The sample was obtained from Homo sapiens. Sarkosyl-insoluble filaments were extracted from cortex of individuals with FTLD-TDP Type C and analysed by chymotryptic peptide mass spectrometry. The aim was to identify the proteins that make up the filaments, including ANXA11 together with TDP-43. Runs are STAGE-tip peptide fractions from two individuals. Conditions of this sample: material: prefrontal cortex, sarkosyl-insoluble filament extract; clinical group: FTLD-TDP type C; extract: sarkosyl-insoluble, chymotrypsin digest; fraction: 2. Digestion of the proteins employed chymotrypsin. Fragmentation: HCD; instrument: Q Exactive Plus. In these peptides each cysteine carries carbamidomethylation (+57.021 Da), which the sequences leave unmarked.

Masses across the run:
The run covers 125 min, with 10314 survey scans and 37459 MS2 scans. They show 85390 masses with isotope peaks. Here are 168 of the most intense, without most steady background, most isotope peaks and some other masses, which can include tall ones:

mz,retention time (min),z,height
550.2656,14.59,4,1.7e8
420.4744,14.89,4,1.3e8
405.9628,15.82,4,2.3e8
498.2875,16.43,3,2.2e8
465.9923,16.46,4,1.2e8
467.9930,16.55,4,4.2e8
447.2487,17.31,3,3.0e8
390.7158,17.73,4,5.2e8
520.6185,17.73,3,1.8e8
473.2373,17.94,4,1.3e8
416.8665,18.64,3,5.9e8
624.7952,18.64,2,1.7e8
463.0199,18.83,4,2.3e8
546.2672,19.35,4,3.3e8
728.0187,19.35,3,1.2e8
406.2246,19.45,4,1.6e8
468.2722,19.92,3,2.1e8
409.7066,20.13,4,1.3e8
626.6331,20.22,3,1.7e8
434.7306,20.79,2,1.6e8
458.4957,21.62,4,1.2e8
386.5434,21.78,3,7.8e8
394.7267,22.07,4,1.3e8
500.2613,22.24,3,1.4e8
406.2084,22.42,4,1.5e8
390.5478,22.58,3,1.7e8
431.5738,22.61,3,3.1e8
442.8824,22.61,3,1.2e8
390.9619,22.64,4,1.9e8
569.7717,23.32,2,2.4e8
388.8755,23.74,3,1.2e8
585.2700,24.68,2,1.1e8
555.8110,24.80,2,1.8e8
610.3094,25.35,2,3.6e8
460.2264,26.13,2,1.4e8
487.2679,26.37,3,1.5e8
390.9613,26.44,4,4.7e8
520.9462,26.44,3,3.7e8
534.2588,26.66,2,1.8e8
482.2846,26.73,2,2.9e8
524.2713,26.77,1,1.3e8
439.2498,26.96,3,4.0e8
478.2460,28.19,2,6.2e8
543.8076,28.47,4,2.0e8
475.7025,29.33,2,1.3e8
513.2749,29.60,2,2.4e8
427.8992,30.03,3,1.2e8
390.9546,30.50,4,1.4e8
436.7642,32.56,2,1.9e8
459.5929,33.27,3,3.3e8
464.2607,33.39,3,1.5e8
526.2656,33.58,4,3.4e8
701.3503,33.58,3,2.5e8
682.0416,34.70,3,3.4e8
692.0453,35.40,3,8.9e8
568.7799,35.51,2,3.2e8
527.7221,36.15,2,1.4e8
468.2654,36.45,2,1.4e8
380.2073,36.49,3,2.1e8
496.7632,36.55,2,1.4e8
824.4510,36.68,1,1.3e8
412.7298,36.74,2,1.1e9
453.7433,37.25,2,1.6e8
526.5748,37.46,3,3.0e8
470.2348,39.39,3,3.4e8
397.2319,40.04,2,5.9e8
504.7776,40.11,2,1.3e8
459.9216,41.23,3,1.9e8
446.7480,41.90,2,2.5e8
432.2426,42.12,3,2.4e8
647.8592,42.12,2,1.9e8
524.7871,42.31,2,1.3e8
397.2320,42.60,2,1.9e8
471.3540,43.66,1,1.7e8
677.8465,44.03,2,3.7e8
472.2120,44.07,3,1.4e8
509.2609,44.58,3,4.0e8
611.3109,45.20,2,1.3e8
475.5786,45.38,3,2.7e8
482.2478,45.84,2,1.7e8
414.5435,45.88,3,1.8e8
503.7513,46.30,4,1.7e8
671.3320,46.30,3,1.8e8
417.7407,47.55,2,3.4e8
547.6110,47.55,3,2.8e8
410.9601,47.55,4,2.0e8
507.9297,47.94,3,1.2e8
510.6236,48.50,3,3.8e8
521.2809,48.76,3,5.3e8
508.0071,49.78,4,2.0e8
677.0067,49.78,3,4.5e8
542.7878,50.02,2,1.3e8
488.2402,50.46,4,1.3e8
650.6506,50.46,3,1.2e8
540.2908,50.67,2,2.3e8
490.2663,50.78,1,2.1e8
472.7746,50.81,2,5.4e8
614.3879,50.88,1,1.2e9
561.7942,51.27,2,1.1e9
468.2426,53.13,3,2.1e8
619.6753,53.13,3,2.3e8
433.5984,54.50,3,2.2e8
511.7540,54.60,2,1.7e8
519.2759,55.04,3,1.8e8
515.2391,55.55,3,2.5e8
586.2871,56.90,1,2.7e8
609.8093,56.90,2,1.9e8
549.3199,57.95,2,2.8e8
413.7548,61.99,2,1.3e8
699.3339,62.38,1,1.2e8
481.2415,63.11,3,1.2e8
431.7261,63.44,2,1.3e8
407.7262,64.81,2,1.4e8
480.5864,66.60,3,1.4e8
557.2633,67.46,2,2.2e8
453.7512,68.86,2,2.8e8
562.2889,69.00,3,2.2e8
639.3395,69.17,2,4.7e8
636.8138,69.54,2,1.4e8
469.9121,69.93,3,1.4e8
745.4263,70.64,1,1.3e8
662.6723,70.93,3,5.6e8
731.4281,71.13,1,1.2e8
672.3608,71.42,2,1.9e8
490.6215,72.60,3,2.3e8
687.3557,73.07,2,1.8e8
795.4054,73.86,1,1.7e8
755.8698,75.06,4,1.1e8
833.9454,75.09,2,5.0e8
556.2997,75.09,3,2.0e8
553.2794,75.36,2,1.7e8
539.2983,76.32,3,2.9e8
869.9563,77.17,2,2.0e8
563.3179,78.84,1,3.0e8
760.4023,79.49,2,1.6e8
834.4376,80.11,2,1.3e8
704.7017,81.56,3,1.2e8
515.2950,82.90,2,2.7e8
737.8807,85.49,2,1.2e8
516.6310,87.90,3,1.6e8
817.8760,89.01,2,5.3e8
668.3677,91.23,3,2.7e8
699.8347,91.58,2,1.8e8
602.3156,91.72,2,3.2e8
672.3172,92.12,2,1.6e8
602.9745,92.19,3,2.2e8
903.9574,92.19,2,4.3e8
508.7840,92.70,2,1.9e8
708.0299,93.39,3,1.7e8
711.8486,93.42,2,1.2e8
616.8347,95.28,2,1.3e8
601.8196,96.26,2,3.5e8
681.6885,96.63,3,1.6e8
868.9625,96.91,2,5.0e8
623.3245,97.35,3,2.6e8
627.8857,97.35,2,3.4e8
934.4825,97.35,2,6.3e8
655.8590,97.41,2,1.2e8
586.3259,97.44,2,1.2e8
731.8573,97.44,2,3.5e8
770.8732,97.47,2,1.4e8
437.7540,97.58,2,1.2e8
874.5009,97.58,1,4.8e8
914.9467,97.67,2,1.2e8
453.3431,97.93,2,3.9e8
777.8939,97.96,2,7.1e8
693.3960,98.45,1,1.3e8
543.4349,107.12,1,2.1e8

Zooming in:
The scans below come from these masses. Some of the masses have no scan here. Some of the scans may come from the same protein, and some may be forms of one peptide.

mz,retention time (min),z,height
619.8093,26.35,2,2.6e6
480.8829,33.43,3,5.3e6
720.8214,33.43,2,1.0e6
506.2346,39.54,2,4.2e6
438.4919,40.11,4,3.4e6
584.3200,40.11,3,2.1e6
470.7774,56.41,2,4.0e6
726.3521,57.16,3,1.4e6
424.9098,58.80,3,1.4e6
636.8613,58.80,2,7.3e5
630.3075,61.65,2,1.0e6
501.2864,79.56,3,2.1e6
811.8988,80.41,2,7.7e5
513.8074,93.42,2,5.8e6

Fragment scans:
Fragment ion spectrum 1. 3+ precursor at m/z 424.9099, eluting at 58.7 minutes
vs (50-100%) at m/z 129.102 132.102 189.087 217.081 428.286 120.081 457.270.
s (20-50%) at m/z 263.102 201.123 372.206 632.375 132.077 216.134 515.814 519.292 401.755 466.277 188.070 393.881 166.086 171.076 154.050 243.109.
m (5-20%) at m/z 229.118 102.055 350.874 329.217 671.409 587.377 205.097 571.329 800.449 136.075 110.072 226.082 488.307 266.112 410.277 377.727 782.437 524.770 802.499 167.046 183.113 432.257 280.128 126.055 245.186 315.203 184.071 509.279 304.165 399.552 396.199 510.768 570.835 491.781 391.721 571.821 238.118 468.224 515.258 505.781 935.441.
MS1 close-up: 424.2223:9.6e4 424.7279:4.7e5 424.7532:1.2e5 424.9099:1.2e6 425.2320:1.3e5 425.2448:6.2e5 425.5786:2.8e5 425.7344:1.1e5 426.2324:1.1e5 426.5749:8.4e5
Likeliest peptide: NQVESKVKDIL (very high)
Peak annotations:
* 102.055 = imm(E)
* 132.102 = y1
* 226.082 = b2-NH3
* 243.109 = b2
* 245.186 = y2
* 315.203 = SKV internal
* 401.755 = y7++
* 457.270 = y8-H2O++
* 466.277 = y8++
* 488.307 = y4
* 515.814 = y9++
* 570.835 = y10-H2O++
* 571.329 = y10-NH3++
* 587.377 = y5
* 802.499 = y7

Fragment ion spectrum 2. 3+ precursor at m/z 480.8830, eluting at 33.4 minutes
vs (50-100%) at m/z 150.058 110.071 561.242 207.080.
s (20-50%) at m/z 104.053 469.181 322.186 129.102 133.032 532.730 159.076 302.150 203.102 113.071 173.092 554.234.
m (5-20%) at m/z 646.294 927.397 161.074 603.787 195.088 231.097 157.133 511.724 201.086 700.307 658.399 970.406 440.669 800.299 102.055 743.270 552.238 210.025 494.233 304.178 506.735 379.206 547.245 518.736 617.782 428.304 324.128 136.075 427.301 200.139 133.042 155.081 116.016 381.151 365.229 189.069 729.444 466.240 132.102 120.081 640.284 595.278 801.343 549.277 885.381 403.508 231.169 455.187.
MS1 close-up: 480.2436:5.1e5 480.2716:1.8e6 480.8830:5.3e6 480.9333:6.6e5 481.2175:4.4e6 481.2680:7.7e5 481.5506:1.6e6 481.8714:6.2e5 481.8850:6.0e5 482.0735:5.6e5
Likeliest peptide: ALHGTCTGEHGIGM (very high)
Peak annotations:
* 102.055 = imm(E)
* 104.053 = imm(M)
* 110.071 = imm(H)
* 133.042 = imm(C(cam))
* 150.058 = y1
* 157.133 = a2
* 159.076 = GT internal
* 189.069 = y2-H2O
* 195.088 = HG internal
* 207.080 = y2
* 302.150 = y3-H2O
* 304.178 = b3-H2O
* 322.186 = b3
* 324.128 = GEH internal
* 379.206 = b4
* 381.151 = GEHG internal
* 532.730 = b10++
* 552.238 = b11-H2O++
* 561.242 = b11++
* 617.782 = b12++
* 640.284 = b6
* 646.294 = b13++
* 700.307 = y7
* 927.397 = b9

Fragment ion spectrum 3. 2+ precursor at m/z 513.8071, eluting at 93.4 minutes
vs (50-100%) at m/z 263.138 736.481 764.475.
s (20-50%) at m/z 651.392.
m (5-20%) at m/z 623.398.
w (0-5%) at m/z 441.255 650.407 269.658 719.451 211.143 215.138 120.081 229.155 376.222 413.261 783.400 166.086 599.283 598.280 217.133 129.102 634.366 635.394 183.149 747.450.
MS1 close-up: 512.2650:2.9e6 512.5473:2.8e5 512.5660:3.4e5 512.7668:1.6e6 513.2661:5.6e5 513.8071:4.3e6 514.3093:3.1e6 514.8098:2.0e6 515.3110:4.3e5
Likeliest peptide: RQGVPIIPF (high)
Peak annotations:
* 120.081 = imm(F)
* 166.086 = y1
* 183.149 = PI-CO internal
* 211.143 = PI internal
* 263.138 = y2
* 269.658 = b5++
* 376.222 = y3
* 413.261 = a4
* 441.255 = b4
* 623.398 = a6
* 634.366 = b6-NH3
* 651.392 = b6
* 736.481 = a7
* 747.450 = b7-NH3
* 764.475 = b7

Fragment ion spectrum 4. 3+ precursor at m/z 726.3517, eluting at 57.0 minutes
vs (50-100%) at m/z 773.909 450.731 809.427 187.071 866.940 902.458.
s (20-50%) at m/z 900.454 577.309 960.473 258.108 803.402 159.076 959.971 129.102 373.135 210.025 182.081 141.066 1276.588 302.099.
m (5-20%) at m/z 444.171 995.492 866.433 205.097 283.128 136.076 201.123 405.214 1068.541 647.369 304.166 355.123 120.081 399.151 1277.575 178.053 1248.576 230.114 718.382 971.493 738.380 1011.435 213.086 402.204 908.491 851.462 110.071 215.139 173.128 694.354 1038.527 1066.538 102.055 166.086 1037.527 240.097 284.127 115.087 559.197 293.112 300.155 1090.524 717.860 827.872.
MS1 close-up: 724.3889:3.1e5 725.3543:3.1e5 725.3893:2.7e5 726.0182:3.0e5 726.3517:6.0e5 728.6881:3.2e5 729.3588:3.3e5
Likeliest peptide: ADADADAPARGPPAPPEPRSAF picked at isotope +1 (very high)
Peak annotations:
* 102.055 = imm(E)
* 120.081 = imm(F)
* 159.076 = a2
* 166.086 = y1
* 187.071 = b2
* 230.114 = a3
* 240.097 = b3-H2O
* 258.108 = b3
* 302.099 = DAD internal
* 355.123 = b4-H2O
* 373.135 = b4
* 402.204 = y7++
* 444.171 = b5
* 450.731 = y8++
* 559.197 = b6
* 577.309 = y5
* 773.909 = y15++
* 803.402 = y7
* 809.427 = y16++
* 866.940 = y17++
* 900.454 = y8
* 902.458 = y18++
* 959.971 = y19++
* 960.473 = y19++ isotope
* 971.493 = y9
* 995.492 = y20++
* 1068.541 = y10
* 1276.588 = b14

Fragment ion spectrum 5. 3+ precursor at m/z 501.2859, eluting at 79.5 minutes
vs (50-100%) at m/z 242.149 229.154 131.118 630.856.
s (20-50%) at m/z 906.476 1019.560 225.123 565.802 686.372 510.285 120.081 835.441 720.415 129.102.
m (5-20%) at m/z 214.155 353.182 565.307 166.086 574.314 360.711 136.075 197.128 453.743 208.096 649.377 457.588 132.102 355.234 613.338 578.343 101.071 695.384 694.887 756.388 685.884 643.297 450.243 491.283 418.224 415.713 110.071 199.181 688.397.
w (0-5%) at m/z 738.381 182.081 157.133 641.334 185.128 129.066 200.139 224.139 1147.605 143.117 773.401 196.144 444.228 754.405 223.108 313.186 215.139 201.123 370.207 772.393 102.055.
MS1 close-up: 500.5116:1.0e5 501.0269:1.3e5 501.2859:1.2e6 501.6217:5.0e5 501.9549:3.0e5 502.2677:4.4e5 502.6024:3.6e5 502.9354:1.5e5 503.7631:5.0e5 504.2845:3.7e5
Likeliest peptide: LQLQLADAAKRGAF (very high)
Peak annotations:
* 101.071 = imm(Q)
* 120.081 = imm(F)
* 129.066 = GA internal
* 157.133 = LA-CO internal
* 166.086 = y1
* 185.128 = LA internal
* 200.139 = AK internal
* 214.155 = a2
* 224.139 = b2-H2O
* 225.123 = b2-NH3
* 242.149 = b2
* 313.186 = QLA internal
* 355.234 = b3
* 360.711 = y7++
* 370.207 = QLQ internal
* 418.224 = y8++
* 450.243 = y4
* 453.743 = y9++
* 510.285 = y10++
* 565.307 = y11-H2O++
* 565.802 = y11-NH3++
* 574.314 = y11++
* 578.343 = y5
* 630.856 = y12++
* 649.377 = y6
* 685.884 = y13-H2O++
* 686.372 = y13-NH3++
* 694.887 = y13++
* 695.384 = y13++ isotope
* 720.415 = y7
* 835.441 = y8
* 906.476 = y9
* 1019.560 = y10

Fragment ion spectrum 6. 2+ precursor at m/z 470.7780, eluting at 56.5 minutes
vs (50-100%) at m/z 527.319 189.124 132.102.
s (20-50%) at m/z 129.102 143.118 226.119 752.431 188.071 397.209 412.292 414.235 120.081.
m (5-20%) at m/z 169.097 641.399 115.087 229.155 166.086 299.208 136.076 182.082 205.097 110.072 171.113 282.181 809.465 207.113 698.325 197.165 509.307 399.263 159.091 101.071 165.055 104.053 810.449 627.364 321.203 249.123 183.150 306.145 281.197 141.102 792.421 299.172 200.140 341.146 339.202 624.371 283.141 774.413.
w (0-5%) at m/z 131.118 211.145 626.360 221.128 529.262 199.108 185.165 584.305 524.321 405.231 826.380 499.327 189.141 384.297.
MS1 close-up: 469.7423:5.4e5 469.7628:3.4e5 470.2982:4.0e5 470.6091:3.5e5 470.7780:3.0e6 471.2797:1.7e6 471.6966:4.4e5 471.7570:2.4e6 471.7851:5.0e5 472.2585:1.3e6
Likeliest peptide: KAVLDPQGL (very high)
Peak annotations:
* 101.071 = imm(Q)
* 132.102 = y1
* 171.113 = y2-H2O
* 189.124 = y2
* 200.140 = b2
* 226.119 = PQ internal
* 281.197 = b3-H2O
* 282.181 = b3-NH3
* 283.141 = PQG internal
* 299.172 = y3-H2O
* 299.208 = b3
* 341.146 = DPQ internal
* 384.297 = a4
* 397.209 = y4-NH3
* 405.231 = b8++
* 412.292 = b4
* 414.235 = y4
* 499.327 = a5
* 509.307 = b5-H2O
* 527.319 = b5
* 529.262 = y5
* 624.371 = b6
* 752.431 = b7
* 792.421 = b8-NH3

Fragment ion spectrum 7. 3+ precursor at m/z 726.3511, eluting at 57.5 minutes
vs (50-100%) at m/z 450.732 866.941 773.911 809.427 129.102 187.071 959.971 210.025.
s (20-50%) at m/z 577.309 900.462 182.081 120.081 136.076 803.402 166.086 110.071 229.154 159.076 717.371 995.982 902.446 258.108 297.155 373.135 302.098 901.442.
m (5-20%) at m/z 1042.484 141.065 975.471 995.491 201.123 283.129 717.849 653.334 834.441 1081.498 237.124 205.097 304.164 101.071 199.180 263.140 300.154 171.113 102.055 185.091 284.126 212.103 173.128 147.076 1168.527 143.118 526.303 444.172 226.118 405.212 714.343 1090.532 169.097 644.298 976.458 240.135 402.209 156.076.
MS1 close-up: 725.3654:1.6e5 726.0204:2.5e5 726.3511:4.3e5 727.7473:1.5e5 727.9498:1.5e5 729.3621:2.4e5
Likeliest peptide: ADADADAPARGPPAPPEPRSAF picked at isotope +1 (very high)
Peak annotations:
* 102.055 = imm(E)
* 120.081 = imm(F)
* 159.076 = a2
* 166.086 = y1
* 169.097 = AP internal
* 187.071 = b2
* 237.124 = y2
* 240.135 = APA internal
* 258.108 = b3
* 284.126 = DAP internal
* 302.098 = DAD internal
* 373.135 = b4
* 402.209 = y7++
* 444.172 = b5
* 450.732 = y8++
* 577.309 = y5
* 773.911 = y15++
* 803.402 = y7
* 809.427 = y16++
* 866.941 = y17++
* 900.462 = y8
* 959.971 = y19++
* 995.491 = y20++

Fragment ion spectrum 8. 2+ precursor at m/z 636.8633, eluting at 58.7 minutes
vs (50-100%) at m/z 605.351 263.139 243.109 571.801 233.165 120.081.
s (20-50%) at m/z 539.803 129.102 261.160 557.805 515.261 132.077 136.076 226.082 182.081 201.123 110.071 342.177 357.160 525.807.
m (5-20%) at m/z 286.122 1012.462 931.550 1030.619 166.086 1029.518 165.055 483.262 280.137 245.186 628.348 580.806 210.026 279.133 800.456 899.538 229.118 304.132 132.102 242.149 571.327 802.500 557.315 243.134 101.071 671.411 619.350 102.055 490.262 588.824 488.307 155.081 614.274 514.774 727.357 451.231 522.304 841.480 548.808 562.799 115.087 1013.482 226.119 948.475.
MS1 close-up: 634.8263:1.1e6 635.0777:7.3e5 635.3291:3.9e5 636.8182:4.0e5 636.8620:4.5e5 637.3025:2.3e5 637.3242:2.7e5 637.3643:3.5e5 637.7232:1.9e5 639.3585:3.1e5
The same neutral mass as scan 1, at another charge and at about the same time. Recurring here: scan 1's b2, y1, y2, y4 and y7.
Likeliest peptide: NQVESKVKDIL (very high)
Peak annotations:
* 101.071 = imm(Q)
* 102.055 = imm(E)
* 132.102 = y1
* 226.082 = b2-NH3
* 243.109 = b2
* 245.186 = y2
* 342.177 = b3
* 488.307 = y4
* 514.774 = b9++
* 562.799 = b10-NH3++
* 571.327 = y10-NH3++
* 628.348 = parent-NH3++
* 802.500 = y7
* 931.550 = y8
* 1030.619 = y9

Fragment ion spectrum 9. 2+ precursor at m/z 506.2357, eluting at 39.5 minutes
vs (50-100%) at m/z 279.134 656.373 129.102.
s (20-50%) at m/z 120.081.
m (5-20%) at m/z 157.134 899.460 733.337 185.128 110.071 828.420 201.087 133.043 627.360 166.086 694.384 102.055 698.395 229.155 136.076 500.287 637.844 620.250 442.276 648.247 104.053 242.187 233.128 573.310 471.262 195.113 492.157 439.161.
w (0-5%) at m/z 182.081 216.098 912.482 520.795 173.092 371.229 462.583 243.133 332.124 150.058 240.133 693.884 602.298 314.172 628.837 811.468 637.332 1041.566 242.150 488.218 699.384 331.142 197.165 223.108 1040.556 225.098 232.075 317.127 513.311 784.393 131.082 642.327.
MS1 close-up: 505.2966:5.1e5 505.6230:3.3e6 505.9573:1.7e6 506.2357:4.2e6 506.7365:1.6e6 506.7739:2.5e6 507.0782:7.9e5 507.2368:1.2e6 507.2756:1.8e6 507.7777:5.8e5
Likeliest peptide: LKEMACPY (very high)
Peak annotations:
* 102.055 = imm(E)
* 104.053 = imm(M)
* 133.043 = imm(C(cam))
* 136.076 = imm(Y)
* 182.081 = y1
* 242.187 = b2
* 279.134 = y2
* 371.229 = b3
* 439.161 = y3
* 492.157 = EMAC internal
* 573.310 = b5
* 733.337 = b6
Likely co-fragmented peptide: IAGDPRSSPL, charge 2, m/z 506.77; its peaks: b2 185.128, y2 229.155, b3 242.150, y6 656.373, b8 784.393, y8 828.420, y9 899.460

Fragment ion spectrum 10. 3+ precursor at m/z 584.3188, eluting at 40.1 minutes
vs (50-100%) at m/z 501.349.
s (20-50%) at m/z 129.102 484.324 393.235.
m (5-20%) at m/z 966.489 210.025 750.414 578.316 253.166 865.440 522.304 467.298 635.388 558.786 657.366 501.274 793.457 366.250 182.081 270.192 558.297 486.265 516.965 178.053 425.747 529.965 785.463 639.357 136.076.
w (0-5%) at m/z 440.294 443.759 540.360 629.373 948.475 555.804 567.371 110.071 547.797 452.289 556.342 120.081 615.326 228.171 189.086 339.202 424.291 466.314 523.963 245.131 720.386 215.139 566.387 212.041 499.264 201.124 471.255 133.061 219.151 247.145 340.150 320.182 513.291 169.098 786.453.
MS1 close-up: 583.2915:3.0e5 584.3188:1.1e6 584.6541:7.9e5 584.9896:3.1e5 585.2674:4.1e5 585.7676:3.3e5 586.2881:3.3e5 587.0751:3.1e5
Likeliest peptide: SDRAKVKTDDIARIY (very high)
Peak annotations:
* 136.076 = imm(Y)
* 182.081 = y1
* 320.182 = b6-H2O++
* 393.235 = b7++
* 443.759 = b8++
* 501.274 = b9++
* 516.965 = y13+++
* 522.304 = y4
* 547.797 = y9++
* 558.297 = b5
* 558.786 = b10++
* 578.316 = parent-H2O+++
* 615.326 = b11++
* 629.373 = a6
* 635.388 = y5
* 639.357 = b6-H2O
* 657.366 = b6
* 720.386 = b13-NH3++
* 750.414 = y6
* 785.463 = b7
* 865.440 = y7
* 948.475 = y8-H2O
* 966.489 = y8

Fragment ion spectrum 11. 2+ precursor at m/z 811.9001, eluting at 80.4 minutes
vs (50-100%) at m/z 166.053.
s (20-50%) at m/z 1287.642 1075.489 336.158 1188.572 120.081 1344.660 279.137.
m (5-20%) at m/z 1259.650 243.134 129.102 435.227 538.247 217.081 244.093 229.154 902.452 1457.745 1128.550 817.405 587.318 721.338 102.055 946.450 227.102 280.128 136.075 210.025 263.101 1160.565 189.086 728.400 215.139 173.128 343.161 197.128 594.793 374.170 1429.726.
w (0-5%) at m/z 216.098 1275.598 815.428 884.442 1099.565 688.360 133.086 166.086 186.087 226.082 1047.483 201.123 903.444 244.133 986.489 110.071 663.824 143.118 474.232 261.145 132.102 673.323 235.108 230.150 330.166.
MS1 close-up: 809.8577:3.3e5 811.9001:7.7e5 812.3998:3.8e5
Likeliest peptide: TKAAEGGLSSPEFSEL (very high)
Peak annotations:
* 102.055 = imm(E)
* 120.081 = imm(F)
* 132.102 = y1
* 226.082 = EGG-H2O internal
* 230.150 = b2
* 243.134 = y2-H2O
* 244.093 = EGG internal
* 261.145 = y2
* 330.166 = y3-H2O
* 374.170 = PEF internal
* 673.323 = b14-NH3++
* 721.338 = y6
* 728.400 = b8
* 815.428 = b9
* 884.442 = b10-H2O
* 902.452 = b10
* 1047.483 = y10-H2O
* 1128.550 = b12
* 1275.598 = b13
* 1344.660 = b14-H2O
Likely co-fragmented peptide: RSETITEEELVGLM[+15.9949], charge 2, m/z 811.90; its peaks: y1 166.053, y2 279.137, y3 336.158, y4 435.227, b4 474.232, b5 587.318, b6 688.360, b7 817.405, b8 946.450, b9 1075.489, b10 1188.572, b11 1287.642, b13 1457.745

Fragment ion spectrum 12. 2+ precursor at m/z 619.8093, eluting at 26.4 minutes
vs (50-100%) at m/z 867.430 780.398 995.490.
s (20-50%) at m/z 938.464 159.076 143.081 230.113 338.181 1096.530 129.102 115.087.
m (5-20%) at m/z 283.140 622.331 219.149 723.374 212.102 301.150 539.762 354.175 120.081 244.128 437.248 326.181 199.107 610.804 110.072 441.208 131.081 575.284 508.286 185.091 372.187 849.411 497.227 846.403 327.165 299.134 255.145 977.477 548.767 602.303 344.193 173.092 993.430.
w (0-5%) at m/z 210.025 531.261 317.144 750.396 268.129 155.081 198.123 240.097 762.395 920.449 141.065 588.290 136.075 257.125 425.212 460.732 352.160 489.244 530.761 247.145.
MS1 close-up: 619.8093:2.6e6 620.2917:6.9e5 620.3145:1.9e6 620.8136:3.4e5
Likeliest peptide: AATGASGTNAVRY (very high)
Peak annotations:
* 115.087 = a2
* 131.081 = TG-CO internal
* 136.075 = imm(Y)
* 141.065 = TG-H2O internal
* 143.081 = b2
* 155.081 = AT-H2O internal
* 159.076 = TG internal
* 173.092 = AT internal
* 212.102 = ATG-H2O internal
* 230.113 = ATG internal
* 244.128 = b3
* 283.140 = b4-H2O
* 301.150 = b4
* 317.144 = TGAS internal
* 338.181 = y2
* 344.193 = a5
* 354.175 = b5-H2O
* 372.187 = b5
* 425.212 = y8-H2O++
* 437.248 = y3
* 441.208 = b6-H2O
* 460.732 = y9-H2O++
* 489.244 = y10-H2O++
* 508.286 = y4
* 539.762 = y11-H2O++
* 548.767 = y11++
* 575.284 = y12-H2O++
* 610.804 = parent-H2O++
* 622.331 = y5
* 723.374 = y6
* 762.395 = y7-H2O
* 780.398 = y7
* 849.411 = y8-H2O
* 867.430 = y8
* 920.449 = y9-H2O
* 938.464 = y9
* 977.477 = y10-H2O
* 995.490 = y10
* 1096.530 = y11

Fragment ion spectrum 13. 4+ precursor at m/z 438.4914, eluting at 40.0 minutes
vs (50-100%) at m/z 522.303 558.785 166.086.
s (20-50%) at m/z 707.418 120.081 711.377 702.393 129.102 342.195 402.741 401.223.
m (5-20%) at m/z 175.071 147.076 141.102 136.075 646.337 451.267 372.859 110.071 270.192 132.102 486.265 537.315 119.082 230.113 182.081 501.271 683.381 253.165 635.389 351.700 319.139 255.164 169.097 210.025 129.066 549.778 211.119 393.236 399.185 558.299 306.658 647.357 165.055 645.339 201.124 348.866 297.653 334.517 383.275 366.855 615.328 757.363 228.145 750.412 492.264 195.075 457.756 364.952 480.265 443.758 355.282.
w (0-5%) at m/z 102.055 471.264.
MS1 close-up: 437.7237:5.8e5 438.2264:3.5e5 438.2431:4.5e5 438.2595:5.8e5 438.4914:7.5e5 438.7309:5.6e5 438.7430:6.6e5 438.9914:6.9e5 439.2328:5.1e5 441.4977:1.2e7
The same neutral mass as scan 10, at another charge and at about the same time. The peaks in common include that scan's b8++, b9++, b10++, b11++, y1, y4, y5 and y6.
Likeliest peptide: SDRAKVKTDDIARIY (very high)
Peak annotations:
* 136.075 = imm(Y)
* 175.071 = a2
* 182.081 = y1
* 334.517 = b9+++
* 372.859 = b10+++
* 393.236 = b7++
* 443.758 = b8++
* 451.267 = y3
* 471.264 = DRAK internal
* 486.265 = b13+++
* 492.264 = b9-H2O++
* 501.271 = b9++
* 522.303 = y4
* 549.778 = b10-H2O++
* 558.299 = b5
* 558.785 = b10++
* 615.328 = b11++
* 635.389 = y5
* 750.412 = y6

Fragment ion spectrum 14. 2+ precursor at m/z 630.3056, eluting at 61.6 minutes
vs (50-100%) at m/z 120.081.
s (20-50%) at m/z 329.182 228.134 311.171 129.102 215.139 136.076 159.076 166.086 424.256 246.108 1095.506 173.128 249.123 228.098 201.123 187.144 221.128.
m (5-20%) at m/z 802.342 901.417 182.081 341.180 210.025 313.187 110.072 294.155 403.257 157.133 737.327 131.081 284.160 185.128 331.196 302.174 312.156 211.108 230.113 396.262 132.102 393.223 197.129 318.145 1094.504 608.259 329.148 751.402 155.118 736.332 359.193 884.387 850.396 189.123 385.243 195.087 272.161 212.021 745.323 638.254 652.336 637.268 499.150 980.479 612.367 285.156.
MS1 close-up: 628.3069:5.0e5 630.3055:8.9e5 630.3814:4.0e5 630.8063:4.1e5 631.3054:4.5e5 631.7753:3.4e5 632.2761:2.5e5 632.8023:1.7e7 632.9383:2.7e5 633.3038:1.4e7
Likeliest peptide: TGSIVGHVGDGNF (very high)
Peak annotations:
* 110.072 = imm(H)
* 120.081 = imm(F)
* 131.081 = a2
* 159.076 = b2
* 166.086 = y1
* 228.098 = b3-H2O
* 246.108 = b3
* 294.155 = VGH internal
* 331.196 = a4
* 341.180 = b4-H2O
* 359.193 = b4
* 393.223 = VGHV internal
* 608.259 = y6
* 652.336 = b7
* 745.323 = y7
* 751.402 = b8
* 802.342 = y8
* 884.387 = y9-NH3
* 901.417 = y9
* 980.479 = b11
* 1094.504 = b12

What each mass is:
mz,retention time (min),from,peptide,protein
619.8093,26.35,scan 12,AATGASGTNAVRY,LDHD
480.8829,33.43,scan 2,ALHGTCTGEHGIGM,LDHD
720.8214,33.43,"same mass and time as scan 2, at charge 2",ALHGTCTGEHGIGM,LDHD
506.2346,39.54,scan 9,LKEMACPY,FAM98B
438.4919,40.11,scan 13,SDRAKVKTDDIARIY,FAM98B
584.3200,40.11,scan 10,SDRAKVKTDDIARIY,FAM98B
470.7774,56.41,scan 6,KAVLDPQGL,LDHD
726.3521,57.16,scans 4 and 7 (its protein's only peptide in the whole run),ADADADAPARGPPAPPEPRSAF picked at isotope +1,C1QTNF4 (rests on one peptide)
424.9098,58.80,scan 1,NQVESKVKDIL,FAM98B
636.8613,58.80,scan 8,NQVESKVKDIL,FAM98B
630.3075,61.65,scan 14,TGSIVGHVGDGNF,LDHD
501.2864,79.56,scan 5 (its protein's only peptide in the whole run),LQLQLADAAKRGAF,DTYMK (rests on one peptide)
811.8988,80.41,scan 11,TKAAEGGLSSPEFSEL,FAM98B
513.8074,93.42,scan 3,RQGVPIIPF,LDHD

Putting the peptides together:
- Scans 1, 8, 9, 10, 11 and 13: 4 peptides of Protein FAM98B (FAM98B, Q52LJ0). These scans cover residues 36-51, 88-95, 172-182 and 239-253 of its 433 residues.
- Scans 2, 3, 6, 12 and 14: 5 peptides of Probable D-lactate dehydrogenase, mitochondrial (LDHD, Q86WU2). These scans cover residues 87-95, 168-180, 415-427, 457-470 and 492-500 of its 507 residues.